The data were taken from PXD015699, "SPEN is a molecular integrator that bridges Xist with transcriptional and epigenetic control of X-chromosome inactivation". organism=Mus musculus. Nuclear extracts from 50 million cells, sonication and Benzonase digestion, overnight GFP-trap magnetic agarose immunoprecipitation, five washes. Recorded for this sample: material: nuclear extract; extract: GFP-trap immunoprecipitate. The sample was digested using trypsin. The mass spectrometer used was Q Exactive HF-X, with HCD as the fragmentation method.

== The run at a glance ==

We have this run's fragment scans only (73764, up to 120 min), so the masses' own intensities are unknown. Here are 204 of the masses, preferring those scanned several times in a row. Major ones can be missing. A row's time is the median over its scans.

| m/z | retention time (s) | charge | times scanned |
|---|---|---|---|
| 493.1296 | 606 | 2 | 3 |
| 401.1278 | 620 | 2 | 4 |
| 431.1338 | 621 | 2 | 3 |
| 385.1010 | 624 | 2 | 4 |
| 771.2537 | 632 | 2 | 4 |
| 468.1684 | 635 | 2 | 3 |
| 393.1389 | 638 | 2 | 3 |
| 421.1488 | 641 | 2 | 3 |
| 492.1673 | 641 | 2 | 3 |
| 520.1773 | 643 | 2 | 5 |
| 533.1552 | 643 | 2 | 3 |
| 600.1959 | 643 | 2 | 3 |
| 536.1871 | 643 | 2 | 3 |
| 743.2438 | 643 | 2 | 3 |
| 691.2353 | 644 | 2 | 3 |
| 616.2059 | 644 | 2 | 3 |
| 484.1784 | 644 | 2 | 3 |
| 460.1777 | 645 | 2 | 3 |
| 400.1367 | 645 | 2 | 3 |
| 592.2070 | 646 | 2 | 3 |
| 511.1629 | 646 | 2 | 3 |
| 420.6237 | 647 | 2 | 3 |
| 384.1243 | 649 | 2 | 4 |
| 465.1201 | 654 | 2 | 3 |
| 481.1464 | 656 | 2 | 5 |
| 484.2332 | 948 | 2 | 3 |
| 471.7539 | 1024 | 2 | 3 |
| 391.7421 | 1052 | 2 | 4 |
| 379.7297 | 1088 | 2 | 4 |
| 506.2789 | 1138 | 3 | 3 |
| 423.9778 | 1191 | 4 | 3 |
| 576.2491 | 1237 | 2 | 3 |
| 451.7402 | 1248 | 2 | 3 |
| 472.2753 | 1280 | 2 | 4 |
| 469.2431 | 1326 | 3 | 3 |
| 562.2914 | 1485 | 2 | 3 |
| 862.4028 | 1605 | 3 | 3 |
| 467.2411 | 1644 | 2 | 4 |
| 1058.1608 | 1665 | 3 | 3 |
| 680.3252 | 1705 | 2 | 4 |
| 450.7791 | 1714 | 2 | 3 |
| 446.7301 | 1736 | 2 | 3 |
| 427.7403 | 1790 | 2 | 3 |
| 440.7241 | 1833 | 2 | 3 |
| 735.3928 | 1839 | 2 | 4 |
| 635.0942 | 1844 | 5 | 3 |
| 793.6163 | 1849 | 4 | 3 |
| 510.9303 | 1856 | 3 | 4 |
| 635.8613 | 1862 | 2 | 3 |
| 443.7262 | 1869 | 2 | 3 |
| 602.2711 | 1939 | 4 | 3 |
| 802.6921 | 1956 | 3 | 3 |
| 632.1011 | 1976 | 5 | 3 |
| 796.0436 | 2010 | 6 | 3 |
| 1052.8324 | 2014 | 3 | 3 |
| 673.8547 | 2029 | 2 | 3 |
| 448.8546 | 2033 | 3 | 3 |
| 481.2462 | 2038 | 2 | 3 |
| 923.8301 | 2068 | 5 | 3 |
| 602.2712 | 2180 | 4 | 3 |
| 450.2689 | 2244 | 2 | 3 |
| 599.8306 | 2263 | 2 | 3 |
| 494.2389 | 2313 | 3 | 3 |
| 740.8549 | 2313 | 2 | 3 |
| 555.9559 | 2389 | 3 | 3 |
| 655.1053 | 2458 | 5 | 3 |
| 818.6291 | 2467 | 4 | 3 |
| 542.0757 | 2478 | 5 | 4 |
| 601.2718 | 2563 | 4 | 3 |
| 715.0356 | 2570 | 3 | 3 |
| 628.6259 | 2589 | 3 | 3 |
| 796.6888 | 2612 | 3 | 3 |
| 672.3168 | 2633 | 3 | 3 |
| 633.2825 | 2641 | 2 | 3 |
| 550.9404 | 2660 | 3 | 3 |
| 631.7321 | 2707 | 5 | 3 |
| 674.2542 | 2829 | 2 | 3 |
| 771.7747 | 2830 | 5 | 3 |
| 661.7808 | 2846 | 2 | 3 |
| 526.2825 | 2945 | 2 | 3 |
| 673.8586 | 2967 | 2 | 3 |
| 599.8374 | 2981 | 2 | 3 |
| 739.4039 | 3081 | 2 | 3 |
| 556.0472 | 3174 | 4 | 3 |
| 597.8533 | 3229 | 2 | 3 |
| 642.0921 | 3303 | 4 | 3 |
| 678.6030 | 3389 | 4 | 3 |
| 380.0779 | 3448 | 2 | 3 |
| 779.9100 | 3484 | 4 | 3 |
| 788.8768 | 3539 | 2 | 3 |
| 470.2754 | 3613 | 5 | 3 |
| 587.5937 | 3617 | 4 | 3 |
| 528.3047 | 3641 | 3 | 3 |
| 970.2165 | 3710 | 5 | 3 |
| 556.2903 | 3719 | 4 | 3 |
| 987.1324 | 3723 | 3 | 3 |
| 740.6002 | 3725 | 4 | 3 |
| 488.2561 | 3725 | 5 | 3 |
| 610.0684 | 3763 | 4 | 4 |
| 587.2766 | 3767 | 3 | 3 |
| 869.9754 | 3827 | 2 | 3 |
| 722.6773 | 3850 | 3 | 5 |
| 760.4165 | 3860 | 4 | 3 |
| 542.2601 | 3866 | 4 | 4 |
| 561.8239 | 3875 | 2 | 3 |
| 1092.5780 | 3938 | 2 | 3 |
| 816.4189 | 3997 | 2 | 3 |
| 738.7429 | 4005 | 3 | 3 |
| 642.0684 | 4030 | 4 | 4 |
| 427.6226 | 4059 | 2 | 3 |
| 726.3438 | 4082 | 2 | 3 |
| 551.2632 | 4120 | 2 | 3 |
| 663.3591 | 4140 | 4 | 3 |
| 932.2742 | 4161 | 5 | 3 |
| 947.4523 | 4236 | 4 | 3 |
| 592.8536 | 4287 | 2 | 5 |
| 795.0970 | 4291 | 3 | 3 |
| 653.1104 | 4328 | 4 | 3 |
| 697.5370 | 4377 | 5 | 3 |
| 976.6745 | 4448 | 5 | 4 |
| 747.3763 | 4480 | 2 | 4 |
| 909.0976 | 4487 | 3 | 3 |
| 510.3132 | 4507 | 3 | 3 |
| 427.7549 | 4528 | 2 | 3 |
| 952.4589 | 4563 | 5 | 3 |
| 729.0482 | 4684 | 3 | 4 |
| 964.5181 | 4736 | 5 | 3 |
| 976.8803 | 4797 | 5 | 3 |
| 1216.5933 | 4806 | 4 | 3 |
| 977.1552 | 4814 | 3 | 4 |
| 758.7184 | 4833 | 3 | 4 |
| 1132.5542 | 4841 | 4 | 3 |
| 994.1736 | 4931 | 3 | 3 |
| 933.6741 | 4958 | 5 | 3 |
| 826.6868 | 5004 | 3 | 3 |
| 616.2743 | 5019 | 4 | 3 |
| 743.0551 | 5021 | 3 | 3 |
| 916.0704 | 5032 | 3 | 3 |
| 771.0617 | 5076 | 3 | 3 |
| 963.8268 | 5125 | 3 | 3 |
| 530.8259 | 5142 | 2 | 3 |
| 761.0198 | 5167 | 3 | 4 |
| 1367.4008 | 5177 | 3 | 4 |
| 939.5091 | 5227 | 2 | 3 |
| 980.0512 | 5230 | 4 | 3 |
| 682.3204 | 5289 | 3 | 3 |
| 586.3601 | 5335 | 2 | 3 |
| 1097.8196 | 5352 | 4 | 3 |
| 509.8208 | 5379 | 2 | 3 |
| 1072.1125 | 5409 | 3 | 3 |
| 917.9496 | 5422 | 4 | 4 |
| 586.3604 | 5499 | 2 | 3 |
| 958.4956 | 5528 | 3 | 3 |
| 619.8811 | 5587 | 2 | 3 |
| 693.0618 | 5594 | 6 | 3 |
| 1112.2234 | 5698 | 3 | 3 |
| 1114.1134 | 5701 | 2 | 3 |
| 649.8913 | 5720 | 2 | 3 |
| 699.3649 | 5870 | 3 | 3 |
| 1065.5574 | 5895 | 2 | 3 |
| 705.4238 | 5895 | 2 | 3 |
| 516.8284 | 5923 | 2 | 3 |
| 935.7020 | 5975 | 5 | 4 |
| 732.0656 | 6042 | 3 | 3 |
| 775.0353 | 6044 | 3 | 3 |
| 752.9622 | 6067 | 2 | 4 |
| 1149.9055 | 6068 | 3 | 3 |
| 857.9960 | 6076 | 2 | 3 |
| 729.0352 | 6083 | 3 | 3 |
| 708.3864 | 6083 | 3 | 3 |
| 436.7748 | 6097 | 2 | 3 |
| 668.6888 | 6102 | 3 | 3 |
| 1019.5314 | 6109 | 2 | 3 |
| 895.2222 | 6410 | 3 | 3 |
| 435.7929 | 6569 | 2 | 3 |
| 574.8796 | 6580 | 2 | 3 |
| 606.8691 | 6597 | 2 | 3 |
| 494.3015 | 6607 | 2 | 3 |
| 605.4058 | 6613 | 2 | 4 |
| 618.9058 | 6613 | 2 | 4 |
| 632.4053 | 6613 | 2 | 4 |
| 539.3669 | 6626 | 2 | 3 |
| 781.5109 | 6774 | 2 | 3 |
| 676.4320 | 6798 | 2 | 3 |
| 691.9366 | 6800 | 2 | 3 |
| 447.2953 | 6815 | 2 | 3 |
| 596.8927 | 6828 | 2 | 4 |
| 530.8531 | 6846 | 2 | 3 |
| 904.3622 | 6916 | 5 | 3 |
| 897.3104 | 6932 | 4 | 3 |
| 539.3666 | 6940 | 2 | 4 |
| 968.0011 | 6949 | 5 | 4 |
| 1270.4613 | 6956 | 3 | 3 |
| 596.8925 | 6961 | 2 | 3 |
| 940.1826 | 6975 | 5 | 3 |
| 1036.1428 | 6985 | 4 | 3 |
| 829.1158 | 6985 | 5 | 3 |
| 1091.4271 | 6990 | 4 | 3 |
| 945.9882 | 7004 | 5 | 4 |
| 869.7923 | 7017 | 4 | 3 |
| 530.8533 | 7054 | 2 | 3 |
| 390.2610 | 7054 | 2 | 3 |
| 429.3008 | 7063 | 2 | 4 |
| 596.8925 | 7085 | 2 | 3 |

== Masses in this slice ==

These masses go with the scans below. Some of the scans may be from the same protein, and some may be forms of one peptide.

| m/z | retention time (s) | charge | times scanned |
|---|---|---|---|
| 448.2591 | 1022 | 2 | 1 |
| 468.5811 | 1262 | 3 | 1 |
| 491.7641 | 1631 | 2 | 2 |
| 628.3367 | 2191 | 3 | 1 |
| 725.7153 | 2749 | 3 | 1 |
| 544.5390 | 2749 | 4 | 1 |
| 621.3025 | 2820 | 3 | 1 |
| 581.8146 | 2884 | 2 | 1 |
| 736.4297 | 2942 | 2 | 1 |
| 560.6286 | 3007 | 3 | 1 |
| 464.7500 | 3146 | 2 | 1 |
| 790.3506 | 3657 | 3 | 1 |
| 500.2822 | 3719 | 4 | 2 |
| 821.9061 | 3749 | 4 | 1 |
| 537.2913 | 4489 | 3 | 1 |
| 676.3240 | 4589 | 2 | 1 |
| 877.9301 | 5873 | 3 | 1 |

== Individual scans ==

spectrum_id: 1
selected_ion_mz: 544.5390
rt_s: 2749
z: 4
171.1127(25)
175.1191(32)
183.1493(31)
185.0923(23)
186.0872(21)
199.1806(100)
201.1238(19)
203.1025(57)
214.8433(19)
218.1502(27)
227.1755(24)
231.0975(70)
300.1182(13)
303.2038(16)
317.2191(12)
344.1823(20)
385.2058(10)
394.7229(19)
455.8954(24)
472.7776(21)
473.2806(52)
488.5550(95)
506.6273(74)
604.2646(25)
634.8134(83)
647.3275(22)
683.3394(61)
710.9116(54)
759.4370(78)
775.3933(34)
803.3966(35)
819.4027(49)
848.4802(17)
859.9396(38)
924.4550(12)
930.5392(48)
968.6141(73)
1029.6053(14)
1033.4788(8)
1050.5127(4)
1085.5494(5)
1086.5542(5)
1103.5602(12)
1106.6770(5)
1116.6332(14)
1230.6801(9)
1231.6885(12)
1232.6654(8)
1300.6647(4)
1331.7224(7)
ID: LITELMNEKNTLQEENKK (probable)
Source protein: DNA endonuclease RBBP8 (Rbbp8, Q80YR6)
Ion assignments:
ion	m/z
a2	199.1806
b2	227.1755
y5	647.3275
y6	775.3933
y13(2+)	803.3966
y14(2+)	859.9396
y15(2+)	924.4550
y9-H2O	1085.5494
y9-NH3	1086.5542
y9	1103.5602
y10	1231.6885

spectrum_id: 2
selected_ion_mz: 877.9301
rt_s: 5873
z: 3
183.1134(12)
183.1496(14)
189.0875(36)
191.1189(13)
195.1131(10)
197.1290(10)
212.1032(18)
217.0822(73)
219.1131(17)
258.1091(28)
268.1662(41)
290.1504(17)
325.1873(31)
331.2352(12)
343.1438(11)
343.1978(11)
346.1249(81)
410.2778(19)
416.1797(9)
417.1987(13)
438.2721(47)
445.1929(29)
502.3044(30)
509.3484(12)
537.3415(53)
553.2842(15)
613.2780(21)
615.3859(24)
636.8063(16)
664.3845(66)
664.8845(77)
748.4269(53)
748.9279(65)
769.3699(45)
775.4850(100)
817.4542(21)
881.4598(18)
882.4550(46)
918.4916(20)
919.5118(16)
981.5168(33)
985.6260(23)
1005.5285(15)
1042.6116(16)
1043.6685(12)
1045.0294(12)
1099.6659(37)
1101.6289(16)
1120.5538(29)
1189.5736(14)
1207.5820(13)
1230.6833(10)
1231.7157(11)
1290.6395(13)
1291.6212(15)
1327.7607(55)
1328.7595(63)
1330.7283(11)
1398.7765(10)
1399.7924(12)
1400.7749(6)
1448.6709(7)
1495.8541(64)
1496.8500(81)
ID: unidentified

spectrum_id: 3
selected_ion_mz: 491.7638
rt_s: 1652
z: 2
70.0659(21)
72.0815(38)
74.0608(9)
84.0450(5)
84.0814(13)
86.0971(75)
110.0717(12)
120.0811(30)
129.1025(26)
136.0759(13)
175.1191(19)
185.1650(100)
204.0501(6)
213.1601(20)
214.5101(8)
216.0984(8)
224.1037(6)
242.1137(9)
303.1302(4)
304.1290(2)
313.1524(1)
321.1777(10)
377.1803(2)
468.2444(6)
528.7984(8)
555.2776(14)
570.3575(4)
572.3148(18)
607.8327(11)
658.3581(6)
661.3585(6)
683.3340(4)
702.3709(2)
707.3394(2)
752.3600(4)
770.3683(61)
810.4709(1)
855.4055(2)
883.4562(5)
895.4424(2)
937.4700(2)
ID: VISQSFSSK (secure)
Source protein: DNA endonuclease RBBP8 (Rbbp8, Q80YR6)
Ion assignments:
ion	m/z
V immonium	72.0815
Q-NH3 immonium	84.0450
K-NH3 immonium	84.0814
L/I immonium	86.0971
F immonium	120.0811
y1-H2O	129.1025
a2	185.1650
b2	213.1601
internal-SQ	216.0984
internal-SQS	303.1302
y3	321.1777
y7-NH3(2+)	377.1803
y4	468.2444
y5	555.2776
y6	683.3340
y7-H2O	752.3600
y7	770.3683
y8	883.4562

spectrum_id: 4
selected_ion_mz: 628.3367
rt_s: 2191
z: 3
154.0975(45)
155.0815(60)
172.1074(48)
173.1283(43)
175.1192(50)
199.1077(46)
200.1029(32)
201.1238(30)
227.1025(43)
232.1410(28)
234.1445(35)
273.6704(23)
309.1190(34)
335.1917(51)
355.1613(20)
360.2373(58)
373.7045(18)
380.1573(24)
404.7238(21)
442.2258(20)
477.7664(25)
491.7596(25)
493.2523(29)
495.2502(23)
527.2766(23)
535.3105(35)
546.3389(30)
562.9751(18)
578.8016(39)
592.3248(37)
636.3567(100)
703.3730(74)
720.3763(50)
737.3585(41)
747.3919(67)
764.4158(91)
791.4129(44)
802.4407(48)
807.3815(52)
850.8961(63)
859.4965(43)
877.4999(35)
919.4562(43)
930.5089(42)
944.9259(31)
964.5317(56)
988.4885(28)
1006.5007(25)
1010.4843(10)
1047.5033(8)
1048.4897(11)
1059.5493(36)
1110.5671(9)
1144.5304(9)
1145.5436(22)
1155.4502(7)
ID: LNQHVQAQSLQTSLTSK (secure)
Source protein: Ubiquitin carboxyl-terminal hydrolase 54 (Usp54, Q8BL06)
Ion assignments:
ion	m/z
y2	234.1445
y3	335.1917
y7-H2O(2+)	373.7045
b4	493.2523
b9-NH3(2+)	495.2502
y5	535.3105
b5	592.3248
y6	636.3567
b6	720.3763
y7-NH3	747.3919
y7	764.4158
b7	791.4129
y8-H2O	859.4965
y8	877.4999
y9	964.5317
b9-H2O	988.4885
b9	1006.5007

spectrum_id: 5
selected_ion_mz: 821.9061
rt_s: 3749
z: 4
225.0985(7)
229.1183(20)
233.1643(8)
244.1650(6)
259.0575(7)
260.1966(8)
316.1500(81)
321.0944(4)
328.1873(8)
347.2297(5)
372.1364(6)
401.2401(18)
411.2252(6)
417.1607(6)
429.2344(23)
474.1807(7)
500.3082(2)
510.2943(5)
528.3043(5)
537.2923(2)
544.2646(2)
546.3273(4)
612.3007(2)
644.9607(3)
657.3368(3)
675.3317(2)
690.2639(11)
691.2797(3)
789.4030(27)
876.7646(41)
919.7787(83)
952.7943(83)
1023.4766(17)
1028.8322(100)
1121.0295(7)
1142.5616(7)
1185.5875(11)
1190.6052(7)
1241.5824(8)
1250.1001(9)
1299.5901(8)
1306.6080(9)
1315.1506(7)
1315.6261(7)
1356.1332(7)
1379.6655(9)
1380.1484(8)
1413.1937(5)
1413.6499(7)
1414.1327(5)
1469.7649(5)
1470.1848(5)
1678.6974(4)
ID: TVDIVEEESGAPGEEQRRWEEAQLGAASLK (probable)
Source protein: Pre-mRNA-splicing factor ATP-dependent RNA helicase DHX16 (Dhx16, Q921Y1)
Ion assignments:
ion	m/z
internal-DI	229.1183
y2	260.1966
b3	316.1500
internal-VDI	328.1873
y3	347.2297
y4-NH3	401.2401
b4-H2O	411.2252
b4	429.2344
a5	500.3082
b5-H2O	510.2943
b5	528.3043
y6	546.3273
b6	657.3368
y24(3+)	876.7646
y25(3+)	919.7787
y26(3+)	952.7943
y28(3+)	1028.8322
y22(2+)	1185.5875
y23-NH3(2+)	1241.5824
y23(2+)	1250.1001
b14	1413.6499

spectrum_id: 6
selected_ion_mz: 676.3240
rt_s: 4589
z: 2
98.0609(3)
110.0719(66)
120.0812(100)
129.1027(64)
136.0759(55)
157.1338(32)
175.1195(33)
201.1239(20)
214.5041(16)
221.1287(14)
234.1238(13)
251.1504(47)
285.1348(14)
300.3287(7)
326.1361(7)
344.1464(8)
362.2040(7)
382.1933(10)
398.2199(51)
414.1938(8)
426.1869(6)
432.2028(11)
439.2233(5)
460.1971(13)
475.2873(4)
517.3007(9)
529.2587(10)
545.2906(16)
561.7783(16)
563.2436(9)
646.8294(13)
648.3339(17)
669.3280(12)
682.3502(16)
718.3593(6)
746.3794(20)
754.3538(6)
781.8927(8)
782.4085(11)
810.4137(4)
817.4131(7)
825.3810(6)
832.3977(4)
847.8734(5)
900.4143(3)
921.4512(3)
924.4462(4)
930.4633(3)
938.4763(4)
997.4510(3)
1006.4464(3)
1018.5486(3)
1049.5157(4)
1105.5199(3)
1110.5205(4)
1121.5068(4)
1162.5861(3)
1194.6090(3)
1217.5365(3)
ID: unassigned

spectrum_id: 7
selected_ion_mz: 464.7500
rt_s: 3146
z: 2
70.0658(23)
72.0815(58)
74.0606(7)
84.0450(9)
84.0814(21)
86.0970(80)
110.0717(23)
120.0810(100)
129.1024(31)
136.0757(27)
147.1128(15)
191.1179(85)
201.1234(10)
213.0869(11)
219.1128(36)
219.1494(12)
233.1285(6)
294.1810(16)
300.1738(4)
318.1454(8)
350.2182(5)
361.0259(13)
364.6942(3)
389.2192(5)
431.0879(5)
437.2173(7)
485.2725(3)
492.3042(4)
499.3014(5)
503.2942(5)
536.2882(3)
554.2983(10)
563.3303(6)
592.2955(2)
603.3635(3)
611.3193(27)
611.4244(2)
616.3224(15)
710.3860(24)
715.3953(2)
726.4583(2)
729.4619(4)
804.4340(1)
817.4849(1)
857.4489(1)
ID: AFVGPYFK (secure)
Source protein: DNA endonuclease RBBP8 (Rbbp8, Q80YR6)
Ion assignments:
ion	m/z
P immonium	70.0658
V immonium	72.0815
K-NH3 immonium	84.0814
F immonium	120.0810
y1-H2O	129.1024
Y immonium	136.0757
y1	147.1128
a2	191.1179
b2	219.1128
y2	294.1810
b3-H2O	300.1738
internal-GPY	318.1454
y4-H2O	536.2882
y4	554.2983
y5	611.3193
y6	710.3860
y7	857.4489

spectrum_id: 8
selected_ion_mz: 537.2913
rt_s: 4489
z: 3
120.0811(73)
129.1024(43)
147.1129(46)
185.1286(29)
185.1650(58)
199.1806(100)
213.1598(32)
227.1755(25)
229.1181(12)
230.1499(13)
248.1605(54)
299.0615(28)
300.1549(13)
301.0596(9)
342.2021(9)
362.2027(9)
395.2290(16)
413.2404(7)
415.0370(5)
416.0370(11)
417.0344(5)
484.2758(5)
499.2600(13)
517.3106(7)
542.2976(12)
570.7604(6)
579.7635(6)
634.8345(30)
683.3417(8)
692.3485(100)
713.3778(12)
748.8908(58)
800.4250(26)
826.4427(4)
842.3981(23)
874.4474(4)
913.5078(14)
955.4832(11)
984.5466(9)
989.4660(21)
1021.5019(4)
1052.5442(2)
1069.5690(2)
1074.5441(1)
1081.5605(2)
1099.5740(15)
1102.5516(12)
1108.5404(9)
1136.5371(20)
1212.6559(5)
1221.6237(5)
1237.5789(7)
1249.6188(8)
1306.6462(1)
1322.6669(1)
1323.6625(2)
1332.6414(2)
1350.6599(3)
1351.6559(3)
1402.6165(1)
ID: ILDAQRLEEFFTK (secure)
Source protein: DNA endonuclease RBBP8 (Rbbp8, Q80YR6)
Ion assignments:
ion	m/z
F immonium	120.0811
y1-H2O	129.1024
y1	147.1129
a2	199.1806
b2	227.1755
internal-LD	229.1181
y2-H2O	230.1499
y2	248.1605
internal-LDA	300.1549
b3	342.2021
y3	395.2290
b4	413.2404
y4	542.2976
y10(2+)	634.8345
y11-H2O(2+)	683.3417
y11(2+)	692.3485
y12(2+)	748.8908
y8-NH3	1052.5442
y8	1069.5690

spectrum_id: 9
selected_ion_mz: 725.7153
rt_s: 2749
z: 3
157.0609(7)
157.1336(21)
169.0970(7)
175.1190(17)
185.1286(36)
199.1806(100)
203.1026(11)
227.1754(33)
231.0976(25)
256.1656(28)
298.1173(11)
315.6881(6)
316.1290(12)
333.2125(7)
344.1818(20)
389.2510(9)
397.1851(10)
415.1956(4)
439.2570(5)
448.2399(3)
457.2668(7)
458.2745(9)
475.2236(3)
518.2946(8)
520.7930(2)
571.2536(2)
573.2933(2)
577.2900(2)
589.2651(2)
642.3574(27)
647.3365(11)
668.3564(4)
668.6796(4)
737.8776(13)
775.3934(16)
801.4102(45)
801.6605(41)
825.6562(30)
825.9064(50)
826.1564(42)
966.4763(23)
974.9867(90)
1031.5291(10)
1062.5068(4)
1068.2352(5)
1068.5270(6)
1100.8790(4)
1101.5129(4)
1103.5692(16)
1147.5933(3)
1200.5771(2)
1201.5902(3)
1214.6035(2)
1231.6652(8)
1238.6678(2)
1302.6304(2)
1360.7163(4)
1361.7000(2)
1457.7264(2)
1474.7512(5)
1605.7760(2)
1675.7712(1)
The same neutral mass as scan 1, at another charge and at about the same time. The peaks in common include that scan's b2, y5, y6, y9 and y10.
ID: LITELMNEKNTLQEENKK (secure)
Source protein: DNA endonuclease RBBP8 (Rbbp8, Q80YR6)
Ion assignments:
ion	m/z
a2	199.1806
internal-TE-CO	203.1026
b2	227.1754
internal-TE	231.0976
internal-ITE	344.1818
y3	389.2510
b4-H2O	439.2570
b4	457.2668
internal-TELM	475.2236
y4	518.2946
y5	647.3365
y12(2+)	737.8776
y6	775.3934
y16-NH3(2+)	966.4763
y16(2+)	974.9867
y17(2+)	1031.5291
y9	1103.5692
y10	1231.6652
y11	1360.7163
y12-NH3	1457.7264
y12	1474.7512

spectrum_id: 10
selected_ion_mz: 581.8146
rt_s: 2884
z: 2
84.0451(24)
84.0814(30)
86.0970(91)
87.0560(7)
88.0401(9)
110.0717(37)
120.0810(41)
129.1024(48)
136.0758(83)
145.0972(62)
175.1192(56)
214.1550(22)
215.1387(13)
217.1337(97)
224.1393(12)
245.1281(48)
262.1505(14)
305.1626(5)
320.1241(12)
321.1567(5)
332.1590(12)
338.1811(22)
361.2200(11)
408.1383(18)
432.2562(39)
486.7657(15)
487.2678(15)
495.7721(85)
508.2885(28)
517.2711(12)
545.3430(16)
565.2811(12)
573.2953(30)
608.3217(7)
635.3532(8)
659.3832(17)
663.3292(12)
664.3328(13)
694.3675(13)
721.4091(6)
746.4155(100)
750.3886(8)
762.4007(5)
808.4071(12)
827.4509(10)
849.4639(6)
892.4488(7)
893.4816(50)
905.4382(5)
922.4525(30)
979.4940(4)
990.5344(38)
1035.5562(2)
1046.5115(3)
ID: TAPFSNIAVSR (secure)
Source protein: DNA endonuclease RBBP8 (Rbbp8, Q80YR6)
Ion assignments:
ion	m/z
L/I immonium	86.0970
N immonium	87.0560
F immonium	120.0810
a2	145.0972
y1	175.1192
y2-NH3	245.1281
y2	262.1505
internal-PFS	332.1590
y3	361.2200
y4	432.2562
y9-H2O(2+)	486.7657
y9-H2O(2+) isotope	487.2678
y9(2+)	495.7721
y5	545.3430
prec-NH3(2+)	573.2953
y6	659.3832
y7	746.4155
y8	893.4816
y9	990.5344
Probably mixed in: QLNNWAVYR (2+, m/z 582.30): y2 338.1811, y4 508.2885, y5 694.3675, y6 808.4071, y7 922.4525

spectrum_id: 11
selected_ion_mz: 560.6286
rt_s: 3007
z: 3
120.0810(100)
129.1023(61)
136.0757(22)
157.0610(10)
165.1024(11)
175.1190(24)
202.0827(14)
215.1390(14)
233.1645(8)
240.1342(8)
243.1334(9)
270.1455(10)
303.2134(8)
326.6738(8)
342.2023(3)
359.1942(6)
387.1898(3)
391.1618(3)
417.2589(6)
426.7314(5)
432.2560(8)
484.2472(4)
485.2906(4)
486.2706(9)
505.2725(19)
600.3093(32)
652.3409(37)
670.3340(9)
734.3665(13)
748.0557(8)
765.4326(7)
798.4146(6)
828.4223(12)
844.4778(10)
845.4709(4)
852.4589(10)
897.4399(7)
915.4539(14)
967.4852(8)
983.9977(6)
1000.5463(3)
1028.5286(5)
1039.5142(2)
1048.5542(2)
ID: RESLNIDSIFSKDR (secure)
Source protein: Ubiquitin carboxyl-terminal hydrolase 54 (Usp54, Q8BL06)
Ion assignments:
ion	m/z
F immonium	120.0810
y1	175.1190
y5(2+)	326.6738
y7(2+)	426.7314
y8(2+)	484.2472
b4	486.2706
y4	505.2725
b5	600.3093
y5	652.3409
y6	765.4326
b7	828.4223
y7	852.4589
b8-H2O	897.4399
b8	915.4539
y8	967.4852
a9	1000.5463
b9	1028.5286

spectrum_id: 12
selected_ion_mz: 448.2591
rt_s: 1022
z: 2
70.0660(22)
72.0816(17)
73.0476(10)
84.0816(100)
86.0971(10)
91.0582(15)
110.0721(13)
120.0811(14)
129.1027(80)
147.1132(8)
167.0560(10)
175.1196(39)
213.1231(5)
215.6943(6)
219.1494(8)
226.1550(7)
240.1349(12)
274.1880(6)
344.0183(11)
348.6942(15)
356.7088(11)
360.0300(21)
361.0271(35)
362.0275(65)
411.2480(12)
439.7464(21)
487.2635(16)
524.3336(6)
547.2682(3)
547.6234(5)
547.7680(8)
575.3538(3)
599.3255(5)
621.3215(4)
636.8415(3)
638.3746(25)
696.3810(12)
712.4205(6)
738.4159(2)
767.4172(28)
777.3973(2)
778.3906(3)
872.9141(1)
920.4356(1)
ID: KENLHVR (secure)
Source protein: DNA endonuclease RBBP8 (Rbbp8, Q80YR6)
Ion assignments:
ion	m/z
V immonium	72.0816
K-NH3 immonium	84.0816
L/I immonium	86.0971
H immonium	110.0721
y1	175.1196
b2-H2O	240.1349
y2	274.1880
y3	411.2480
prec-NH3(2+)	439.7464
y4	524.3336
y5	638.3746
y6	767.4172

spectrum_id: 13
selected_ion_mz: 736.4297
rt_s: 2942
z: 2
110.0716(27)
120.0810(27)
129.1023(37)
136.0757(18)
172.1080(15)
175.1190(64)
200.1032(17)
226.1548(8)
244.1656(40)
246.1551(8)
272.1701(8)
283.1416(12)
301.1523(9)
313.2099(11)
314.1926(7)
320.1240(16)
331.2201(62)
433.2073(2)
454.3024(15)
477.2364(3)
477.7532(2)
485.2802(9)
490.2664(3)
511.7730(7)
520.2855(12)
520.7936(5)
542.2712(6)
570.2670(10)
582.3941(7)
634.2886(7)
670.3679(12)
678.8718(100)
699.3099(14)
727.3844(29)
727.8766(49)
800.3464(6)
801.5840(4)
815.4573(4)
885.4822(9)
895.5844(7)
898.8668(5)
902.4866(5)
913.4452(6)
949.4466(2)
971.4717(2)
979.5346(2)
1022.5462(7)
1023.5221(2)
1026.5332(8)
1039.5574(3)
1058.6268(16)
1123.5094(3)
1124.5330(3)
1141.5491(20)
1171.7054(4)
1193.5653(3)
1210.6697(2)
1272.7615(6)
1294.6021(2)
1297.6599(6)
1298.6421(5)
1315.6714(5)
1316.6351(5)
ID: QATIYEALKPIPK (secure)
Source protein: DNA endonuclease RBBP8 (Rbbp8, Q80YR6)
Ion assignments:
ion	m/z
y1-H2O	129.1023
Y immonium	136.0757
a2	172.1080
b2	200.1032
y2-H2O	226.1548
y2	244.1656
b3-H2O	283.1416
b3	301.1523
y4	454.3024
y5	582.3941
y9	1058.6268
y10	1171.7054
b11-H2O	1210.6697
y11	1272.7615

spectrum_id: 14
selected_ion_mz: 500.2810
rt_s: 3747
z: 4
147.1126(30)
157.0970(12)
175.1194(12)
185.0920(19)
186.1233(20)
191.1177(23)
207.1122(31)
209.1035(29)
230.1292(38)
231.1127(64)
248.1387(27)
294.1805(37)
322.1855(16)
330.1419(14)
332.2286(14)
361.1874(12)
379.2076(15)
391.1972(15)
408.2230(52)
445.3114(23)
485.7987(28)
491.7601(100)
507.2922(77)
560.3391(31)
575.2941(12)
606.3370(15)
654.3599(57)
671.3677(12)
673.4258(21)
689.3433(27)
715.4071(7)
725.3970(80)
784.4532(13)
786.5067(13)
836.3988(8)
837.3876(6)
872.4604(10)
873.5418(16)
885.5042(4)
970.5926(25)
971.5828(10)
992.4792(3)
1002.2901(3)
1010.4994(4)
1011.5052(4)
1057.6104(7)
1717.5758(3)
ID: AHLGLNTSFSPSLLDIGKK (secure)
Source protein: DNA endonuclease RBBP8 (Rbbp8, Q80YR6)
Ion assignments:
ion	m/z
y1	147.1126
b2	209.1035
b3	322.1855
y3	332.2286
b4	379.2076
y4	445.3114
y9(2+)	485.7987
y5	560.3391
b6	606.3370
y6	673.4258
y7	786.5067
y8	873.5418
y9	970.5926
b10-H2O	1010.4994
b10-H2O isotope	1011.5052
y10	1057.6104
Probably mixed in: QFAFVNFK (2+, m/z 500.77): y2 294.1805, y3 408.2230, y4 507.2922, y5 654.3599, y6 725.3970, y7 872.4604

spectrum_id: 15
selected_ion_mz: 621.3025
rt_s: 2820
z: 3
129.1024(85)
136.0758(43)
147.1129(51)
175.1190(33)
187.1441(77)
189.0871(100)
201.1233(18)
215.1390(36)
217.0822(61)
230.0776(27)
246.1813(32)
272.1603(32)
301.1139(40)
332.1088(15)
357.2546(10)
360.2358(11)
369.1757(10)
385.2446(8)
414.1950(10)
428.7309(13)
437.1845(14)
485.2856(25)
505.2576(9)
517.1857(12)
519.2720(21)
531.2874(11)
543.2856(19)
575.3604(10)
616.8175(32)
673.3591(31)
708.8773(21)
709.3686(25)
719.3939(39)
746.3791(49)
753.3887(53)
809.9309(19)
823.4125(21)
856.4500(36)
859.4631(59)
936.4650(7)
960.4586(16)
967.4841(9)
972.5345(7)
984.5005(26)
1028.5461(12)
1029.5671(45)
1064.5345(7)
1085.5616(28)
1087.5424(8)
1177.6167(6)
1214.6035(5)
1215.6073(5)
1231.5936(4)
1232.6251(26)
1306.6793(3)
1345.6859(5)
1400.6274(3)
ID: SEDNALFTQHSLGSEVK (secure)
Source protein: DNA endonuclease RBBP8 (Rbbp8, Q80YR6)
Ion assignments:
ion	m/z
y1-H2O	129.1024
y1	147.1129
a2	189.0871
internal-SL	201.1233
b2	217.0822
internal-DN	230.0776
y2	246.1813
internal-DNA	301.1139
b3	332.1088
internal-DNAL	414.1950
y8(2+)	428.7309
b5	517.1857
y5	519.2720
y10(2+)	543.2856
y11(2+)	616.8175
y12(2+)	673.3591
y13(2+)	708.8773
y7	719.3939
y15(2+)	823.4125
y8	856.4500
y9-NH3	967.4841
y10	1085.5616
y11-NH3	1215.6073
y11	1232.6251

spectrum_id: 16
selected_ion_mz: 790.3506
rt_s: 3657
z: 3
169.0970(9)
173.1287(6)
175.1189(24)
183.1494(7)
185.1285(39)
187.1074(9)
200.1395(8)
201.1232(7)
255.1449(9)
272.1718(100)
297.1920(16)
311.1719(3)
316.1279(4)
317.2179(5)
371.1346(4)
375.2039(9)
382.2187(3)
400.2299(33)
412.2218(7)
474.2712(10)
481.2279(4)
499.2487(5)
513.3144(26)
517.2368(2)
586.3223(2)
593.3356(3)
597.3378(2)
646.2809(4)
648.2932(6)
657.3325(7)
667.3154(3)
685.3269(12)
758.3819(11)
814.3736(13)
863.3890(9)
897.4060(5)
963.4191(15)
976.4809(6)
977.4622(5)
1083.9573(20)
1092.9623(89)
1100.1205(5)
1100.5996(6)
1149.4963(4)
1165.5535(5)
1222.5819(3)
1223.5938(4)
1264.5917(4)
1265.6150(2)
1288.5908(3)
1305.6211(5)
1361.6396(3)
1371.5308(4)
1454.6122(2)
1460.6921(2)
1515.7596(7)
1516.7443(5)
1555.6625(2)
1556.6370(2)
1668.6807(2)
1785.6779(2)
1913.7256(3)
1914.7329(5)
ID: ALSGDCM(+15.99)PAKDSWE(-18.01)TYCLQPR (outside chance); or ALSGDCM(+15.99)PAKDS(-18.01)WETYCLQPR (outside chance); or ALSGDCM(+15.99)PAKDSWET(-18.01)YCLQPR (outside chance)
The doubt is over which residue is modified.
Source protein: DNA endonuclease RBBP8 (Rbbp8, Q80YR6), if the peptide is right
Ion assignments (first sequence):
ion	m/z
internal-PA	169.0970
internal-LS-CO	173.1287
y1	175.1189
b2	185.1285
internal-AK	200.1395
internal-LS	201.1232
y2-NH3	255.1449
y2	272.1718
internal-PAK	297.1920
b4-H2O	311.1719
y3-H2O	382.2187
y3	400.2299
internal-PAKD	412.2218
internal-PAKDS	499.2487
y4	513.3144
internal-KDSW	517.2368
internal-PAKDSW	685.3269
y16(2+)	963.4191
y19-H2O(2+)	1083.9573
y19(2+)	1092.9623
y20(2+)	1149.4963

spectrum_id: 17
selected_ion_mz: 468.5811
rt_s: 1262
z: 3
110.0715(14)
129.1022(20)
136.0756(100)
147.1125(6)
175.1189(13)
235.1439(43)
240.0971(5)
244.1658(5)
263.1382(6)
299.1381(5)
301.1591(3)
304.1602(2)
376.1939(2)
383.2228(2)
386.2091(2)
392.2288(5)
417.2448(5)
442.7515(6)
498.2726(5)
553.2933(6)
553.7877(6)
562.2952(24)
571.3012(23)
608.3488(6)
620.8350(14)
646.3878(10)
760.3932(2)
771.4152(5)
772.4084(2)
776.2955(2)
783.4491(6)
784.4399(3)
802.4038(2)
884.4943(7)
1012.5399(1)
ID: YVEQTHTKLER (secure)
Source protein: DNA endonuclease RBBP8 (Rbbp8, Q80YR6)
Ion assignments:
ion	m/z
H immonium	110.0715
Y immonium	136.0756
y1	175.1189
a2	235.1439
b2	263.1382
y2	304.1602
y6-H2O(2+)	383.2228
y6(2+)	392.2288
y3	417.2448
y7(2+)	442.7515
y8-NH3(2+)	498.2726
y9-H2O(2+)	562.2952
y9(2+)	571.3012
y10(2+)	620.8350
y5	646.3878
y6	783.4491
y7	884.4943

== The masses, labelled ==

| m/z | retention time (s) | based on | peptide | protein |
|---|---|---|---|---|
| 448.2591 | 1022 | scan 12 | KENLHVR | Rbbp8 |
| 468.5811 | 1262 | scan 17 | YVEQTHTKLER | Rbbp8 |
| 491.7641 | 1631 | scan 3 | VISQSFSSK | Rbbp8 |
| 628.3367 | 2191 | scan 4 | LNQHVQAQSLQTSLTSK | Usp54 |
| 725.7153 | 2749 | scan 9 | LITELMNEKNTLQEENKK | Rbbp8 |
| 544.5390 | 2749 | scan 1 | LITELMNEKNTLQEENKK | Rbbp8 |
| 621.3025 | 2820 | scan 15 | SEDNALFTQHSLGSEVK | Rbbp8 |
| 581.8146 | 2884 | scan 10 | TAPFSNIAVSR | Rbbp8 |
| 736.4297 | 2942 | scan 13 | QATIYEALKPIPK | Rbbp8 |
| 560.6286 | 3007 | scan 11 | RESLNIDSIFSKDR | Usp54 |
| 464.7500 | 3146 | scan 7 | AFVGPYFK | Rbbp8 |
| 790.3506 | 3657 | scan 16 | ALSGDCM(+15.99)PAKDSWE(-18.01)TYCLQPR (only a guess) | Rbbp8, if the peptide is right |
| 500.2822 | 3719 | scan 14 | AHLGLNTSFSPSLLDIGKK | Rbbp8 |
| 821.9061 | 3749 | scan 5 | TVDIVEEESGAPGEEQRRWEEAQLGAASLK | Dhx16 |
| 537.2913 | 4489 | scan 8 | ILDAQRLEEFFTK | Rbbp8 |
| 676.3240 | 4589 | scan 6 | not assigned | - |
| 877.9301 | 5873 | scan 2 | not assigned | - |

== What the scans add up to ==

- Scans 1, 3, 7, 8, 9, 10, 12, 13, 14, 15 and 17: 10 peptides of DNA endonuclease RBBP8 (Rbbp8, Q80YR6). These scans cover residues 50-62, 116-133, 179-196, 337-355, 360-370, 378-403, 517-529 and 771-778 of its 893 residues. Scan 16 may belong here too.
- Scans 4 and 11: 2 peptides of Ubiquitin carboxyl-terminal hydrolase 54 (Usp54, Q8BL06). These scans cover residues 522-535 and 1042-1058 of its 1588 residues.